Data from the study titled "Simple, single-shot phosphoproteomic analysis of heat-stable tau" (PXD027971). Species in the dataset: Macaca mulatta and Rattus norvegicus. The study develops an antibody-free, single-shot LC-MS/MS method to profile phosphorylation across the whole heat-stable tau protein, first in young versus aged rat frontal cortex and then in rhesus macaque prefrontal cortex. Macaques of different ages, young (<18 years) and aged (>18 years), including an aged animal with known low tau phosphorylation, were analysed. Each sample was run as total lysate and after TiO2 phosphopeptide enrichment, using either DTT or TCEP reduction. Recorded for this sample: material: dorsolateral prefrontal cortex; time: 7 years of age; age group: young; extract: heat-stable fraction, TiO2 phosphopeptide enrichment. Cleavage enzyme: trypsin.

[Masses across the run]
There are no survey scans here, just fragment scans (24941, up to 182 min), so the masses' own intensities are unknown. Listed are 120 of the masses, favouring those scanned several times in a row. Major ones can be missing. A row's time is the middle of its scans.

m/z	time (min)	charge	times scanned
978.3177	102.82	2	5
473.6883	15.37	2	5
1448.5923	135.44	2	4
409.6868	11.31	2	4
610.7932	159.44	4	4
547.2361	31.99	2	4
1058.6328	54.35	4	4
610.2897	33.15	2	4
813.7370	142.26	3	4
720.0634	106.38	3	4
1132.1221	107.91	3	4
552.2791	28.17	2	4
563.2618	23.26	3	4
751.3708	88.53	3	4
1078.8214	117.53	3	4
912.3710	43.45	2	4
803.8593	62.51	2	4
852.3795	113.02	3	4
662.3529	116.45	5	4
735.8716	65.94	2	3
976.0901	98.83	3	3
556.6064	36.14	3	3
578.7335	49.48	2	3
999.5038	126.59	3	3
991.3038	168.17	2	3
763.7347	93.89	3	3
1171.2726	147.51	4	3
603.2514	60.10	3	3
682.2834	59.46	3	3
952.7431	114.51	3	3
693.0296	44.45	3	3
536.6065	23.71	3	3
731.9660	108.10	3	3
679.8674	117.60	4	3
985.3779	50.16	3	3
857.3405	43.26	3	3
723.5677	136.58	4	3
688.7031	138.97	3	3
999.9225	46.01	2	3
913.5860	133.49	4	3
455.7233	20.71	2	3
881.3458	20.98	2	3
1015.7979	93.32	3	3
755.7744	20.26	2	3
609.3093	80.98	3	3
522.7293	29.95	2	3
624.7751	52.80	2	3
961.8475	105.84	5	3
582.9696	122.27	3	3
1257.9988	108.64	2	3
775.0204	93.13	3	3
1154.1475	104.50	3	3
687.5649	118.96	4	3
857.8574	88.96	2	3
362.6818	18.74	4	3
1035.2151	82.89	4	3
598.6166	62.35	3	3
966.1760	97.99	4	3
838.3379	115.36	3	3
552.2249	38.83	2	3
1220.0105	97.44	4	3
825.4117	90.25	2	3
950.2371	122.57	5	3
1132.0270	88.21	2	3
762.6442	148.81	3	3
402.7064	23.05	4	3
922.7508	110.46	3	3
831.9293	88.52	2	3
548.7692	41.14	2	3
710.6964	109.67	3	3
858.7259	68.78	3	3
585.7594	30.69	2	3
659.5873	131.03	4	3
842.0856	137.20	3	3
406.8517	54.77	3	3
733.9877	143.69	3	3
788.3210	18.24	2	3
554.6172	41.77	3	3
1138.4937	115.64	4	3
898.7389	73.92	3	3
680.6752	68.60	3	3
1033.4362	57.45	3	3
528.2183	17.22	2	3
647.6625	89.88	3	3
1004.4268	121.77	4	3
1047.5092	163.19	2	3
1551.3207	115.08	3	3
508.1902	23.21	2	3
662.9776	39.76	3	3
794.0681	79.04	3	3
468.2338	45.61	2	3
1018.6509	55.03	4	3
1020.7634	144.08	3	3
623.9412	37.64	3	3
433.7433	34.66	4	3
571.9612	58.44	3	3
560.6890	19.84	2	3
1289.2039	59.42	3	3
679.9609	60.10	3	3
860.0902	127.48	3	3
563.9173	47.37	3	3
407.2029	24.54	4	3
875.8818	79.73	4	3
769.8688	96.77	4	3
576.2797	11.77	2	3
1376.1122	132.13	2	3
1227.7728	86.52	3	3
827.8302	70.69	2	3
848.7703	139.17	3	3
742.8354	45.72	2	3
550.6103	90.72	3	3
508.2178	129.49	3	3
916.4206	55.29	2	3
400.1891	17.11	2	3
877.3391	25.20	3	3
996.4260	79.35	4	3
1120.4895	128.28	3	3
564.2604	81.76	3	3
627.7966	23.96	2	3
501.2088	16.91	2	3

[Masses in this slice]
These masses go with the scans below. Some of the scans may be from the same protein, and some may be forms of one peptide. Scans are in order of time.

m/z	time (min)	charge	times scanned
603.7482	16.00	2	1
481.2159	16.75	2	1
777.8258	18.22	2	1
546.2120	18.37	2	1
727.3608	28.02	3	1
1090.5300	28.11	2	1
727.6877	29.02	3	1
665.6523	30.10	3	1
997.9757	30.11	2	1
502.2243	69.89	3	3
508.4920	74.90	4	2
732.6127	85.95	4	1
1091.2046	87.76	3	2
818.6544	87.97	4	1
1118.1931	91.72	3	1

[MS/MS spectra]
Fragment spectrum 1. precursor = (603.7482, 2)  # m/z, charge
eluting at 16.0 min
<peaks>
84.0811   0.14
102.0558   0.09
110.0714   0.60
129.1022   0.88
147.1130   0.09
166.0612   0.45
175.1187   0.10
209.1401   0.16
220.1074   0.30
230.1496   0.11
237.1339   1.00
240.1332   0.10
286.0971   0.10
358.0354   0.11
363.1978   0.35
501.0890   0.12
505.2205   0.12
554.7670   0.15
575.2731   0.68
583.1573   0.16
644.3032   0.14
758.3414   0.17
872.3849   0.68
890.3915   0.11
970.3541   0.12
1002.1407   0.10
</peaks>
Explained peaks:
y1	175.1187
y3	363.1978
y5	575.2731
y8	970.3541
b2	237.1339
y6-H3PO4	644.3032
y7-H3PO4	758.3414
y8-H3PO4	872.3849
y9-H3PO4++	505.2205
a2	209.1401
immonium H	110.0714
ID: VHNNS(+79.97)PDTSR
Confidence: confident
Protein: BUD13 homolog (EGK_06923, G7NC41)

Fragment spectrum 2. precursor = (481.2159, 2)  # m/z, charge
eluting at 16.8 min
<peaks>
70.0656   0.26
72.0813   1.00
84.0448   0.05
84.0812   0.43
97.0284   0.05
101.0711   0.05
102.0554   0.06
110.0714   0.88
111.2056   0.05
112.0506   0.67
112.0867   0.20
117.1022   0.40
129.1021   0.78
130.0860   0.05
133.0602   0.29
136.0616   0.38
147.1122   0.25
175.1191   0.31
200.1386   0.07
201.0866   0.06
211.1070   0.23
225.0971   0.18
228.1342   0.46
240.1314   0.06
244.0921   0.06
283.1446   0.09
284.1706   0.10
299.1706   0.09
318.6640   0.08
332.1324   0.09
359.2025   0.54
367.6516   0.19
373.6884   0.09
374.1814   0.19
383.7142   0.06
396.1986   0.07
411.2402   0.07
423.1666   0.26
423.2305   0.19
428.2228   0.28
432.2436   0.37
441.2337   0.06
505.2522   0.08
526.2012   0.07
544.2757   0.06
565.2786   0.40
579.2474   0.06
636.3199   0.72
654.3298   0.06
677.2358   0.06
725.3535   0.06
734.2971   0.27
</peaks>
Explained peaks: nothing assigned
ID: no confident match

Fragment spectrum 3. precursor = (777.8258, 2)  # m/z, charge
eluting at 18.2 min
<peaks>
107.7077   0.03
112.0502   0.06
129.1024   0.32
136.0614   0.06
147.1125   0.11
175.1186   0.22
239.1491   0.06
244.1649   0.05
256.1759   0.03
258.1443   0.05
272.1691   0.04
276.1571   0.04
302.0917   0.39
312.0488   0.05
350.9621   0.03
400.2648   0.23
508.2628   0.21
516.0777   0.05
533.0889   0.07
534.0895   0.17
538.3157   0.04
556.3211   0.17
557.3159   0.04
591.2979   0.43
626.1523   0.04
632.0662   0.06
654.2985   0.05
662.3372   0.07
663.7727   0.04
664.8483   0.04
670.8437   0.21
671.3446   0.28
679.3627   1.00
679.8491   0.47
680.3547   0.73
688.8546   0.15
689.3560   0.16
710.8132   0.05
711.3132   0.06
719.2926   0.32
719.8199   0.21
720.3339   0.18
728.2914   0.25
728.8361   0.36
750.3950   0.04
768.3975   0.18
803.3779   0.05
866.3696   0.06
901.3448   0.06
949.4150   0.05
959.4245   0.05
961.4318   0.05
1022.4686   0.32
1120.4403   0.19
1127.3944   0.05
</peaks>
Explained peaks:
y1	175.1186
y3	400.2648
y5	654.2985
y7	866.3696
y11++	728.2914
b2	256.1759
b4	508.2628
b7	901.3448
y5-H3PO4	556.3211
y6-H3PO4	671.3446
y7-H3PO4	768.3975
y8-H3PO4	949.4150
y11-H2O++	719.2926
b2-NH3	239.1491
b5-H3PO4	591.2979
b7-H3PO4	803.3779
precursor-H3PO4++	728.8361
ID: VRHDT(+79.97)PDSS(+79.97)PKR
Confidence: leaning
Alternative assignments: VRHDT(+79.97)PDS(+79.97)SPKR (doubtful)
Localization is not certain.
Protein: BUD13 homolog (EGK_06923, G7NC41)

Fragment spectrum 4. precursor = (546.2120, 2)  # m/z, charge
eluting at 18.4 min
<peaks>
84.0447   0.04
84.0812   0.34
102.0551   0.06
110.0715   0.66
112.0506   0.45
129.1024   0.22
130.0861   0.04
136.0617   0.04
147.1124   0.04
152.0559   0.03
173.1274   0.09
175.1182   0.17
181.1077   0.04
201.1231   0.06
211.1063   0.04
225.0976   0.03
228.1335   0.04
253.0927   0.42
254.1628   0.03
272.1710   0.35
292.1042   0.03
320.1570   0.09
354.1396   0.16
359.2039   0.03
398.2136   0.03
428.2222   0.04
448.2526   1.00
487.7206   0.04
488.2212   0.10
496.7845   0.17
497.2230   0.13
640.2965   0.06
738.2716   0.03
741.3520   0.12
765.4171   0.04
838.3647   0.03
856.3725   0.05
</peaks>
Explained peaks:
y1	175.1182
y2	272.1710
b2	253.0927
b3	354.1396
y2-H2O	254.1628
y4-H3PO4	428.2222
y6-H3PO4	640.2965
y7-H3PO4	741.3520
y8-H3PO4	856.3725
a2	225.0976
precursor-H3PO4++	497.2230
immonium H	110.0715
ID: HDTPDSS(+79.97)PR
Confidence: tentative
Alternative assignments: HDTPDS(+79.97)SPR (tentative)
Localization is not certain.
Protein: a variant or close relative of BUD13 homolog (EGK_06923, G7NC41)

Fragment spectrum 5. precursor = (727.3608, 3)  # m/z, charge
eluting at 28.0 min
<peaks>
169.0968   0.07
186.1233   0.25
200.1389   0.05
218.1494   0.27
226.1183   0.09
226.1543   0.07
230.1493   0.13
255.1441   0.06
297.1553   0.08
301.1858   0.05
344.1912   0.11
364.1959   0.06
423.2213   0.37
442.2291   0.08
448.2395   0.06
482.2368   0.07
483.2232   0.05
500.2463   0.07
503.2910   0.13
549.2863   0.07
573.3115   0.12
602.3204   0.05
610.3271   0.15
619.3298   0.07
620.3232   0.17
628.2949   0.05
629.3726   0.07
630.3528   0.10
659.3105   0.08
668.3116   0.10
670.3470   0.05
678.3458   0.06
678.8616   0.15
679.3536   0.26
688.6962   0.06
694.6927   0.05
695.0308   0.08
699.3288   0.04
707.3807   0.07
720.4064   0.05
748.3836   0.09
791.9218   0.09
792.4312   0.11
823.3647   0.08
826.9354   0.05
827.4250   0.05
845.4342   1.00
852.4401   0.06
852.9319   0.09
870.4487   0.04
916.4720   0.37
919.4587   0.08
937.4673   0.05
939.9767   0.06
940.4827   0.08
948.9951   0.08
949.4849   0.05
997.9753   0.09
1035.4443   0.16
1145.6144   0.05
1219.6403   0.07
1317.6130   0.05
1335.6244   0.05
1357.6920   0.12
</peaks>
Explained peaks:
y2	218.1494
y4	448.2395
y5	549.2863
y6	620.3232
y7	748.3836
y8	845.4342
y8++	423.2213
y9	916.4720
y11	1145.6144
y11++	573.3115
y13	1357.6920
y13++	679.3536
y15++	791.9218
y19++	997.9753
b2	186.1233
b4	344.1912
b8	823.3647
b10	1035.4443
b13	1335.6244
b13++	668.3116
y2-H2O	200.1389
y8-H2O	827.4250
y13-H2O++	670.3470
y19-H3PO4++	948.9951
b2-NH3	169.0968
b3-H2O	255.1441
b6-H3PO4	500.2463
b10-H3PO4	937.4673
b13-H2O	1317.6130
b13-H3PO4++	619.3298
b13-H2O++	659.3105
precursor-H3PO4+++	694.6927
int. PQ	226.1183
int. PK	226.1543
int. TK	230.1493
int. APQ	297.1553
int. TKA	301.1858
int. KPDT	442.2291
int. PQATTE	628.2949
precursor-H3PO4+++ M+1	695.0308
ID: GKSASS(+79.97)PKPDTKAPQATTEAK
Confidence: leaning
Alternative assignments: GKSAS(+79.97)SPKPDTKAPQATTEAK (doubtful)
Localization is not certain.
Protein: BM88 antigen (EGK_05829, A0A8J8Y4J7)

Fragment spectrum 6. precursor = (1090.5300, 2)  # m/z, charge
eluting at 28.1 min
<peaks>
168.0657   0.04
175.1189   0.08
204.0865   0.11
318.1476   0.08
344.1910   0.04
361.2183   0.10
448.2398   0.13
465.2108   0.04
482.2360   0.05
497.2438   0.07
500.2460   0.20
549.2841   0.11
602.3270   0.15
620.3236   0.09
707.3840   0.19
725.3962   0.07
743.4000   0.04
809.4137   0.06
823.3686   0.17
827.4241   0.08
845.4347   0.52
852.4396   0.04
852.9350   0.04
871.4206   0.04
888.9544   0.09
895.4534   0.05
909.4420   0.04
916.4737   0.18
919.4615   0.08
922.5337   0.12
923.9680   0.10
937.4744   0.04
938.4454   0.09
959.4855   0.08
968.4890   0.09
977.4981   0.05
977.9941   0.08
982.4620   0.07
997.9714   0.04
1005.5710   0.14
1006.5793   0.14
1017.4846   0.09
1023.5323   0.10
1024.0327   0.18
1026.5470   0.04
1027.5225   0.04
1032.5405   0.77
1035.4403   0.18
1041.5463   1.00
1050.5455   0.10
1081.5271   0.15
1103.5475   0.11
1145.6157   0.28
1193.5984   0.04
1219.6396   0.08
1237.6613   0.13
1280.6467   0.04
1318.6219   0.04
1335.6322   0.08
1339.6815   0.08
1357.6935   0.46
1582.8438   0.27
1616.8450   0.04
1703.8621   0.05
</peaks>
Explained peaks:
y4	448.2398
y5	549.2841
y6	620.3236
y8	845.4347
y9	916.4737
y11	1145.6157
y13	1357.6935
y14++	743.4000
y15	1582.8438
y19++	997.9714
b4	344.1910
b8	823.3686
b10	1035.4403
b13	1335.6322
b20++	1017.4846
y8-H2O	827.4241
y10-H2O	1026.5470
y13-H2O	1339.6815
b6-H3PO4	500.2460
b8-H3PO4	725.3962
b10-H3PO4	937.4744
b13-H3PO4	1237.6613
b20-H3PO4++	968.4890
precursor-H3PO4++	1041.5463
precursor-H2O++	1081.5271
ID: GKSASS(+79.97)PKPDTKAPQATTEAK
Confidence: leaning
Alternative assignments: GKSAS(+79.97)SPKPDTKAPQATTEAK (doubtful); GKS(+79.97)ASSPKPDTKAPQATTEAK (doubtful)
Localization is not certain.
Protein: BM88 antigen (EGK_05829, A0A8J8Y4J7)

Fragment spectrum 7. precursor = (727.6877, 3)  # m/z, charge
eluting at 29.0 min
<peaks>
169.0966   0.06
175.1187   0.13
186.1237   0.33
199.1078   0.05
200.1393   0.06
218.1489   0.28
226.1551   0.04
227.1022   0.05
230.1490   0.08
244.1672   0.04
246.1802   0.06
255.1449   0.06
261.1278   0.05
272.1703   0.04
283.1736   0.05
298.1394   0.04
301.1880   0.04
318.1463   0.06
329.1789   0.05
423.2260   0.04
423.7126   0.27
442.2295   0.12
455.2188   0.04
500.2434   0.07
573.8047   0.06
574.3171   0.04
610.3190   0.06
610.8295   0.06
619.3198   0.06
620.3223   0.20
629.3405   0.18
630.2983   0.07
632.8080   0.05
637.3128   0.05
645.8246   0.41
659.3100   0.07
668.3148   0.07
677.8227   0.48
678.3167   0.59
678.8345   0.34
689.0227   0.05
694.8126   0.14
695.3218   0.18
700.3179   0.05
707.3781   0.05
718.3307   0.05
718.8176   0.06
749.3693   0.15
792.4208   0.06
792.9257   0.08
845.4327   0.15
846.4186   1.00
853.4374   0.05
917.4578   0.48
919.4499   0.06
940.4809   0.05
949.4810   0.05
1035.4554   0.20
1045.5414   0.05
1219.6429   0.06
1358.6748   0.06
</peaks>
Explained peaks:
y2	218.1489
y6	620.3223
y7	749.3693
y8	846.4186
y8++	423.7126
y9	917.4578
y10	1045.5414
y11++	573.8047
y13	1358.6748
y15++	792.4208
b2	186.1237
b10	1035.4554
b12++	632.8080
b13++	668.3148
y2-H2O	200.1393
y3-H2O	329.1789
y19-H3PO4++	949.4810
b2-NH3	169.0966
b3-H3PO4	255.1449
b6-H3PO4	500.2434
b13-H3PO4++	619.3198
b13-H2O++	659.3100
int. PQ(+0.98)-CO	199.1078
int. PK	226.1551
int. PQ(+0.98)	227.1022
int. TK	230.1490
int. TKA-H2O	283.1736
int. APQ(+0.98)	298.1394
int. TKA	301.1880
int. KPDT	442.2295
int. PDTKAP	610.3190
y15++ M+1	792.9257
ID: GKS(+79.97)ASSPKPDTKAPQ(+0.98)ATTEAK
Confidence: fairly confident
Protein: BM88 antigen (EGK_05829, A0A8J8Y4J7)

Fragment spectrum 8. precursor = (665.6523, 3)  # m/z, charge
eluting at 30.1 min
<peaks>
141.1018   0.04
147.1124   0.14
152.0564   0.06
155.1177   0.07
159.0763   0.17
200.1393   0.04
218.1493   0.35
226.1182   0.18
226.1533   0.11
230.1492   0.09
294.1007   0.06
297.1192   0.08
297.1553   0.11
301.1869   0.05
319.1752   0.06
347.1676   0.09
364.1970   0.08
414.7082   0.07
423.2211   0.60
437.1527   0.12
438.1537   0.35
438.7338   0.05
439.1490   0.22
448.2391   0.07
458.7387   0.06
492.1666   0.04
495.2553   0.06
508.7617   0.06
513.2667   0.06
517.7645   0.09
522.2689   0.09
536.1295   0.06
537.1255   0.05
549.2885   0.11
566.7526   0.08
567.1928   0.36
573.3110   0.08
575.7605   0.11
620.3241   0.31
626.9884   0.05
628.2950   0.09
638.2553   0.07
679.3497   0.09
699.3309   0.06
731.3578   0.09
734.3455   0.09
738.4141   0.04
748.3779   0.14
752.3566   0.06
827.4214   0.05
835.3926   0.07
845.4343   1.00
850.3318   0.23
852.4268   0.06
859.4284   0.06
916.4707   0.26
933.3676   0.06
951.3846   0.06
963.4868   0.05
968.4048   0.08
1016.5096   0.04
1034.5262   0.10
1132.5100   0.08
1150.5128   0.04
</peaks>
Explained peaks:
y1	147.1124
y2	218.1493
y4	448.2391
y5	549.2885
y6	620.3241
y7	748.3779
y8	845.4343
y8++	423.2211
y9	916.4707
y9++	458.7387
y11++	573.3110
y13++	679.3497
b2	159.0763
b6	638.2553
b8	850.3318
b9	951.3846
b11	1150.5128
b11++	575.7605
y2-H2O	200.1393
y7-NH3	731.3578
y8-H2O	827.4214
y8-NH3++	414.7082
b8-H3PO4	752.3566
b9-H2O	933.3676
b11-H2O	1132.5100
b11-H2O++	566.7526
int. PQ	226.1182
int. PK	226.1533
int. TK	230.1492
int. APQ	297.1553
int. TKA	301.1869
int. PDTKA	513.2667
int. PQATTE	628.2950
ID: SASS(+79.97)PKPDTKAPQATTEAK
Confidence: fairly confident
Alternative assignments: SAS(+79.97)SPKPDTKAPQATTEAK (doubtful)
Localization is not certain.
Protein: BM88 antigen (EGK_05829, A0A8J8Y4J7)

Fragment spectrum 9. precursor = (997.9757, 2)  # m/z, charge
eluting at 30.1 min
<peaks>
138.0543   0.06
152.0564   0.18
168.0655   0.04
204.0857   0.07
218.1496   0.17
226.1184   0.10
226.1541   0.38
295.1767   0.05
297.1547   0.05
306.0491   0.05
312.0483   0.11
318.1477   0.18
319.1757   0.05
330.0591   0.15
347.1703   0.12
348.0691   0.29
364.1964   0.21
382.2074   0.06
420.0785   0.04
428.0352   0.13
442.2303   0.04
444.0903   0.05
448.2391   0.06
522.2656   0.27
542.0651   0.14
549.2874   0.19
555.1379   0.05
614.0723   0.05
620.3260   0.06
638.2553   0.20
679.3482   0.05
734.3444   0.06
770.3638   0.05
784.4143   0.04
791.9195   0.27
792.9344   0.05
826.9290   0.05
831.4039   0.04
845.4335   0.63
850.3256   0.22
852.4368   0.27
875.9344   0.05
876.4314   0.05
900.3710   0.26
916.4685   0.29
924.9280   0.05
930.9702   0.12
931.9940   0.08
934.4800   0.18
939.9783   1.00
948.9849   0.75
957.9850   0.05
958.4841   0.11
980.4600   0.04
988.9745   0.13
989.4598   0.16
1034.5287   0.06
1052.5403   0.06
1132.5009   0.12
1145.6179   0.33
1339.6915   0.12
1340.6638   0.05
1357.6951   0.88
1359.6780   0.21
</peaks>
Same neutral mass as scan 8, in a different charge state and at about the same time. Recurring here: that scan's b8, y2, y4, y5, y6, y8, y9 and y13++.
Explained peaks:
y2	218.1496
y4	448.2391
y5	549.2874
y6	620.3260
y8	845.4335
y9	916.4685
y11	1145.6179
y13	1357.6951
y13++	679.3482
y15++	791.9195
b6	638.2553
b8	850.3256
b18++	924.9280
y13-H2O	1339.6915
y13-NH3	1340.6638
b11-H3PO4	1052.5403
b11-H2O	1132.5009
b18-H3PO4++	875.9344
precursor-H3PO4++	948.9849
precursor-H2O++	988.9745
precursor-NH3++	989.4598
int. PQ	226.1184
int. PK	226.1541
int. APQ	297.1547
int. KPDT	442.2303
b18-H3PO4++ M+1	876.4314
ID: SASS(+79.97)PKPDTKAPQATTEAK
Confidence: tentative
Alternative assignments: S(+79.97)ASSPKPDTKAPQATTEAK (doubtful); SAS(+79.97)SPKPDTKAPQATTEAK (doubtful)
Localization is not certain.
Protein: BM88 antigen (EGK_05829, A0A8J8Y4J7)

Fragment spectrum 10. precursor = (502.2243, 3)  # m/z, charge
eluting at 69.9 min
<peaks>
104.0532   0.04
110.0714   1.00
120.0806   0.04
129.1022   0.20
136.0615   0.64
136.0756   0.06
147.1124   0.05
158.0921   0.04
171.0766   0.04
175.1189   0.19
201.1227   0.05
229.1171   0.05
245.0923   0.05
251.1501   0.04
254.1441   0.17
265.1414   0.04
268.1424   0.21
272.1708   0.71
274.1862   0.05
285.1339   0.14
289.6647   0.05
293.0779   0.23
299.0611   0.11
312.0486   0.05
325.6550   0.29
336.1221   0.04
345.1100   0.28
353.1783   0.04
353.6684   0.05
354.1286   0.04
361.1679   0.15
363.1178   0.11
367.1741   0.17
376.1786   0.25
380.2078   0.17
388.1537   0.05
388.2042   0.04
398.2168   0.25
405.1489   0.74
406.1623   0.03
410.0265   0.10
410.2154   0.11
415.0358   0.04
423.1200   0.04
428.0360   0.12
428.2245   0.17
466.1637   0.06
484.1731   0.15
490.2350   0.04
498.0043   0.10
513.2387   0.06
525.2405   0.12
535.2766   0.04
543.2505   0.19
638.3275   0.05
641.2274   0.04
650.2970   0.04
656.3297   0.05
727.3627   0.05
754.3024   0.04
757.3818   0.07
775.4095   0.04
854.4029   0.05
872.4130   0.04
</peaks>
Explained peaks:
y1	175.1189
y2	272.1708
y5	641.2274
b2	285.1339
b3	398.2168
b4	535.2766
b4++	268.1424
b5	650.2970
b5++	325.6550
b6++	376.1786
b8++	490.2350
y1-NH3	158.0921
y4-H3PO4	428.2245
y5-H3PO4	543.2505
y6-H3PO4	656.3297
y7-H3PO4	757.3818
y8-H3PO4	872.4130
b3-H2O	380.2078
b6-H2O++	367.1741
int. LD-CO	201.1227
int. LD	229.1171
int. LH	251.1501
immonium H	110.0714
immonium F	120.0806
ID: HFLHDTLDSS(+79.97)PR
Confidence: fairly confident
Alternative assignments: HFLHDTLDS(+79.97)SPR (doubtful)
Localization is not certain.
Protein: BUD13 homolog (EGK_06923, G7NC41)

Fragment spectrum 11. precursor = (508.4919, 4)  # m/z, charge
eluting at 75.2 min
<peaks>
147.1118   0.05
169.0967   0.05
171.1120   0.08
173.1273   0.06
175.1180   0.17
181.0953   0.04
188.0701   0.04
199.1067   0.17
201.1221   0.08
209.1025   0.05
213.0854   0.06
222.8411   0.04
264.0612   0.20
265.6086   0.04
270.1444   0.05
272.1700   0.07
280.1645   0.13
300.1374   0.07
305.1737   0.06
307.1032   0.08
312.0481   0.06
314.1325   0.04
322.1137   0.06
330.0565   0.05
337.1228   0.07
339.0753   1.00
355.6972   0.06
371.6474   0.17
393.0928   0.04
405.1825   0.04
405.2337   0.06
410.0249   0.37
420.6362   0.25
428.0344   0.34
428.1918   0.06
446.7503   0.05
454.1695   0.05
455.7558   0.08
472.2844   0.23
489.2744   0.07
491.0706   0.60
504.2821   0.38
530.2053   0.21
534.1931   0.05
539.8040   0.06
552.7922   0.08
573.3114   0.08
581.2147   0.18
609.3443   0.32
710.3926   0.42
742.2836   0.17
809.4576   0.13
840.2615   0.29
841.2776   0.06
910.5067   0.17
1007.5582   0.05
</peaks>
Explained peaks:
y1	175.1180
y2	272.1700
y4	472.2844
y5	609.3443
y5++	305.1737
y6	710.3926
y6++	355.6972
y7	809.4576
y7++	405.2337
y8	910.5067
y8++	455.7558
y9	1007.5582
y9++	504.2821
y10++	539.8040
b2	209.1025
b7	840.2615
b7++	420.6362
y8-H2O++	446.7503
b5-H3PO4	530.2053
b5-H3PO4++	265.6086
b6-H3PO4++	314.1325
b7-H3PO4	742.2836
b7-H3PO4++	371.6474
b8-H3PO4++	428.1918
int. AP	169.0967
int. PT-CO	171.1120
int. TV-CO	173.1273
int. PT-H2O	181.0953
int. PT	199.1067
int. TV	201.1221
int. PD	213.0854
int. APT	270.1444
ID: AHHDS(+79.97)PDLAPTVTHSLPR
Confidence: confident
Protein: BUD13 homolog (EGK_06923, G7NC41)

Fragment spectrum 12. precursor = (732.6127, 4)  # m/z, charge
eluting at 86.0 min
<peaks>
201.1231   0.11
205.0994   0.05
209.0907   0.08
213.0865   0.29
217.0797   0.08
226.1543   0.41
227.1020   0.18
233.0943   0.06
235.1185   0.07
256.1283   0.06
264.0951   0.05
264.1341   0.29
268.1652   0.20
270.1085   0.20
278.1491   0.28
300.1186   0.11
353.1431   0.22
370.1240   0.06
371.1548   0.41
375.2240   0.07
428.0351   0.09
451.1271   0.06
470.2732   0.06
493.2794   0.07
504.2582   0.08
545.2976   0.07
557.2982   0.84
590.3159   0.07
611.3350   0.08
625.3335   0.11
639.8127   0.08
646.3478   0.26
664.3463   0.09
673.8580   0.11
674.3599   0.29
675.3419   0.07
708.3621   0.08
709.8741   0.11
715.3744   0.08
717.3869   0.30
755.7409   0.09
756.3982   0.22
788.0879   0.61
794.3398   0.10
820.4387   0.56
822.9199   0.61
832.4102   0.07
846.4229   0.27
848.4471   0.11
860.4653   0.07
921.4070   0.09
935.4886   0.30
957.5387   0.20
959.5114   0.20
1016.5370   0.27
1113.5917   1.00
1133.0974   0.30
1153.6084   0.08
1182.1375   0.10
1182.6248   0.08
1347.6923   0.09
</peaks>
Explained peaks:
y4	545.2976
y5	646.3478
y6	717.3869
y7	846.4229
y8	959.5114
y9	1016.5370
y10	1113.5917
y10++	557.2982
y12	1347.6923
y12++	674.3599
y13++	709.8741
y15++	822.9199
y17++	935.4886
y21++	1133.0974
y21+++	755.7409
y22+++	788.0879
y23+++	820.4387
b3-H3PO4	270.1085
b4-H3PO4	371.1548
b4-H2O	451.1271
b9-H3PO4	832.4102
int. PE-H2O	209.0907
int. PK	226.1543
int. PE	227.1020
int. PH	235.1185
int. PVA	268.1652
int. PPVAQ	493.2794
ID: AS(+79.97)ETPPPVAQPKPEAPHPGLEATLQER
Confidence: leaning
Alternative assignments: ASET(+79.97)PPPVAQPKPEAPHPGLEATLQER (doubtful)
Localization is not certain.
Protein: Coiled-coil and C2 domain-containing protein 1A (CC2D1A, F7HU03)

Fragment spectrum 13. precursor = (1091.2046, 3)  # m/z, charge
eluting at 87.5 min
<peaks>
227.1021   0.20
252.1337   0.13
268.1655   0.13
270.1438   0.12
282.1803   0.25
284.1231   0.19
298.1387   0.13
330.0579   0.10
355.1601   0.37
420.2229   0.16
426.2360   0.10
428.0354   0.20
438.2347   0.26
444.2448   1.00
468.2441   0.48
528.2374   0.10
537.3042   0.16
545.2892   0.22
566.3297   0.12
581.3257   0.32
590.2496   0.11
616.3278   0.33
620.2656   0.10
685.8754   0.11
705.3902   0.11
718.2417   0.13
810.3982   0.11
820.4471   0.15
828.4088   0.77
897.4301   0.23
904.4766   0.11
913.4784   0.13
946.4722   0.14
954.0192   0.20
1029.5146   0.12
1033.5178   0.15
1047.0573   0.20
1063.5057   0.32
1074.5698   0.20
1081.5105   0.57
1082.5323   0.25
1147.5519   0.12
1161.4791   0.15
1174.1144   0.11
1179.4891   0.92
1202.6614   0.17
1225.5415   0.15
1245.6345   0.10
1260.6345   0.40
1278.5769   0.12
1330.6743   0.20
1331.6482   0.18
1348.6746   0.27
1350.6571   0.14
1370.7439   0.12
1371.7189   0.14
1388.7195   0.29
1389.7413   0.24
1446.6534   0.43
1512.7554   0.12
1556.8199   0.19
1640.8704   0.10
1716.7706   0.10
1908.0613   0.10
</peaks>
Explained peaks:
y4	444.2448
y5	545.2892
y6	616.3278
y8	828.4088
y11	1179.4891
y11++	590.2496
y14	1446.6534
b3	284.1231
b4	355.1601
b5	468.2441
b6	581.3257
b9	946.4722
b11	1147.5519
b12	1260.6345
b13	1388.7195
b15	1556.8199
b18++	913.4784
b21++	1047.0573
y4-H2O	426.2360
y8-H2O	810.3982
y9-H3PO4	897.4301
y11-H3PO4	1081.5105
y11-H2O	1161.4791
y14-H3PO4	1348.6746
b18-H2O++	904.4766
int. PE	227.1021
int. APT-H2O	252.1337
int. PAV	268.1655
int. APT	270.1438
int. PAL	282.1803
int. PEA	298.1387
int. PAPTA	438.2347
int. PTAPAV	537.3042
ID: ADPALLNNHSNLKPAPTAPAVPSS(+79.97)PDATPEAK
Confidence: confident
Protein: BM88 antigen (EGK_05829, A0A8J8Y4J7)

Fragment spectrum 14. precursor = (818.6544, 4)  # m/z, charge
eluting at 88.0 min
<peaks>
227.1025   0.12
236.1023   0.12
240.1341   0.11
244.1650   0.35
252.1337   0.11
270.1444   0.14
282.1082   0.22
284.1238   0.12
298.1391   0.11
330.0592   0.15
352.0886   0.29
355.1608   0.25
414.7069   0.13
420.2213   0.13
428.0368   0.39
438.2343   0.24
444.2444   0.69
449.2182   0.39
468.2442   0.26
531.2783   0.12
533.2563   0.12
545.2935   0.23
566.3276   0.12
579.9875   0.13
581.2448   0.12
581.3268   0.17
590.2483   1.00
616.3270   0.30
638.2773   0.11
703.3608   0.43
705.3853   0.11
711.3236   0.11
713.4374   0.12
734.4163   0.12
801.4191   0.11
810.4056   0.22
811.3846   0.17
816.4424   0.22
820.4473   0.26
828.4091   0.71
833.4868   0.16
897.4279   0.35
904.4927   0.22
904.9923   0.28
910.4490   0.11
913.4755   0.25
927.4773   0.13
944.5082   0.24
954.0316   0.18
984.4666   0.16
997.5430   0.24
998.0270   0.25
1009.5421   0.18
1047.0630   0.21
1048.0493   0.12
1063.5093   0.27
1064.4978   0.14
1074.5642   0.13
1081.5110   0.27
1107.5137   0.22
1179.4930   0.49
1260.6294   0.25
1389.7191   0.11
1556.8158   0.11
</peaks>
The same neutral mass as scan 13, at another charge and at about the same time. The peaks in common include scan 13's b18++, b21++, y4, y5, y6, y8, y11 and y11++.
Explained peaks:
y4	444.2444
y5	545.2935
y6	616.3270
y8	828.4091
y8++	414.7069
y11	1179.4930
y11++	590.2483
b3	284.1238
b4	355.1608
b5	468.2442
b6	581.3268
b12	1260.6294
b15	1556.8158
b18++	913.4755
b21++	1047.0630
y8-H2O	810.4056
y8-NH3	811.3846
y9-H3PO4	897.4279
y9-H3PO4++	449.2182
y10-H3PO4	984.4666
y11-H3PO4	1081.5110
y11-H2O++	581.2448
int. PE	227.1025
int. APA	240.1341
int. APT-H2O	252.1337
int. APT	270.1444
int. PEA	298.1391
int. PSS(+79.97)	352.0886
int. PAPTA	438.2343
ID: ADPALLNNHSNLKPAPTAPAVPSS(+79.97)PDATPEAK
Confidence: fairly confident
Protein: BM88 antigen (EGK_05829, A0A8J8Y4J7)

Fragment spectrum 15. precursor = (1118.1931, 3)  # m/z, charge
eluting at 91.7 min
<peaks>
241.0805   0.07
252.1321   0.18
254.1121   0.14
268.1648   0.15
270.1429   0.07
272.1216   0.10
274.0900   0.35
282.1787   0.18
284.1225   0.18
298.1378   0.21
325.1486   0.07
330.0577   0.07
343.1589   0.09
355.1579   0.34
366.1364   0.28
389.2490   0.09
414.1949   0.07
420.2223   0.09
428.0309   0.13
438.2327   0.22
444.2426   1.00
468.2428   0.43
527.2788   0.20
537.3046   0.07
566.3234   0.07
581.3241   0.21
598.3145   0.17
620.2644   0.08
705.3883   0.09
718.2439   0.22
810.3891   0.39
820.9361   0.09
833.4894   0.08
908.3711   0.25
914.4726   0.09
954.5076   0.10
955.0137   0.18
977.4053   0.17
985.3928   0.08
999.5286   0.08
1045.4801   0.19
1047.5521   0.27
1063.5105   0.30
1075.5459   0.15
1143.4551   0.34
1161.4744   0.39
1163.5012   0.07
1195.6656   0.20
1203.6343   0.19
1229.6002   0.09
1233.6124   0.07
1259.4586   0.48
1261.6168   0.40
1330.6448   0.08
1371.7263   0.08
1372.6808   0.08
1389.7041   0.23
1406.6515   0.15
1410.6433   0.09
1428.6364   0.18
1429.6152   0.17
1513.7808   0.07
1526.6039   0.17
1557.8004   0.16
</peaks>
Against scan 13, this peptide measures about 80.97 Da heavier. Shared peaks include that scan's b3, b4, b5, b6 and y4.
Explained peaks:
y4	444.2426
y8	908.3711
y11	1259.4586
y14	1526.6039
b3	284.1225
b4	355.1579
b5	468.2428
b6	581.3241
b12	1261.6168
b13	1389.7041
b15	1557.8004
b21++	1047.5521
y5-H3PO4	527.2788
y6-H3PO4	598.3145
y8-H3PO4	810.3891
y9-H2O	977.4053
y11-H3PO4	1161.4744
y14-H3PO4	1428.6364
b13-NH3	1372.6808
a12	1233.6124
int. APT-H2O	252.1321
int. PAV	268.1648
int. APT	270.1429
int. PAL	282.1787
int. PEA	298.1378
int. PAPTA	438.2327
ID: ADPALLNNHSN(+0.98)LKPAPTAPAVPS(+79.97)SPDAT(+79.97)PEAK
Confidence: tentative
Alternative assignments: ADPALLNN(+0.98)HSNLKPAPTAPAVPS(+79.97)SPDAT(+79.97)PEAK (doubtful); ADPALLN(+0.98)NHSNLKPAPTAPAVPS(+79.97)SPDAT(+79.97)PEAK (doubtful)
Protein: BM88 antigen (EGK_05829, A0A8J8Y4J7)

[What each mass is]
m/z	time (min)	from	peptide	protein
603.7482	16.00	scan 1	VHNNS(+79.97)PDTSR	BUD13 homolog (G7NC41)
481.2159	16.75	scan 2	unknown	-
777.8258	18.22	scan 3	VRHDT(+79.97)PDSS(+79.97)PKR (site uncertain)	BUD13 homolog (G7NC41)
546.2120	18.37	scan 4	HDTPDSS(+79.97)PR (site uncertain)	a variant or close relative of BUD13 homolog (G7NC41)
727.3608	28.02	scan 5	GKSASS(+79.97)PKPDTKAPQATTEAK (site uncertain)	BM88 antigen (A0A8J8Y4J7)
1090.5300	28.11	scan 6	GKSASS(+79.97)PKPDTKAPQATTEAK (site uncertain)	BM88 antigen (A0A8J8Y4J7)
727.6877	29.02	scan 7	GKS(+79.97)ASSPKPDTKAPQ(+0.98)ATTEAK	BM88 antigen (A0A8J8Y4J7)
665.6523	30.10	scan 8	SASS(+79.97)PKPDTKAPQATTEAK (site uncertain)	BM88 antigen (A0A8J8Y4J7)
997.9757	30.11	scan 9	SASS(+79.97)PKPDTKAPQATTEAK (site uncertain)	BM88 antigen (A0A8J8Y4J7)
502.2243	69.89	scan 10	HFLHDTLDSS(+79.97)PR (site uncertain)	BUD13 homolog (G7NC41)
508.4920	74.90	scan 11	AHHDS(+79.97)PDLAPTVTHSLPR	BUD13 homolog (G7NC41)
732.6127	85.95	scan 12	AS(+79.97)ETPPPVAQPKPEAPHPGLEATLQER (site uncertain)	CC2D1A
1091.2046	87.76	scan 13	ADPALLNNHSNLKPAPTAPAVPSS(+79.97)PDATPEAK	BM88 antigen (A0A8J8Y4J7)
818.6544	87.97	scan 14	ADPALLNNHSNLKPAPTAPAVPSS(+79.97)PDATPEAK	BM88 antigen (A0A8J8Y4J7)
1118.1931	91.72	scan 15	ADPALLNNHSN(+0.98)LKPAPTAPAVPS(+79.97)SPDAT(+79.97)PEAK (uncertain)	BM88 antigen (A0A8J8Y4J7)

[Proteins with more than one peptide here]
- Scans 1, 3, 4, 10 and 11: 5 peptides of BUD13 homolog (EGK_06923, G7NC41) or of its close relatives.
- Scans 5, 6, 7, 8, 9, 13, 14 and 15: 3 peptides of BM88 antigen (EGK_05829, A0A8J8Y4J7). These scans cover residues 5-25 and 67-98 of its 152 residues.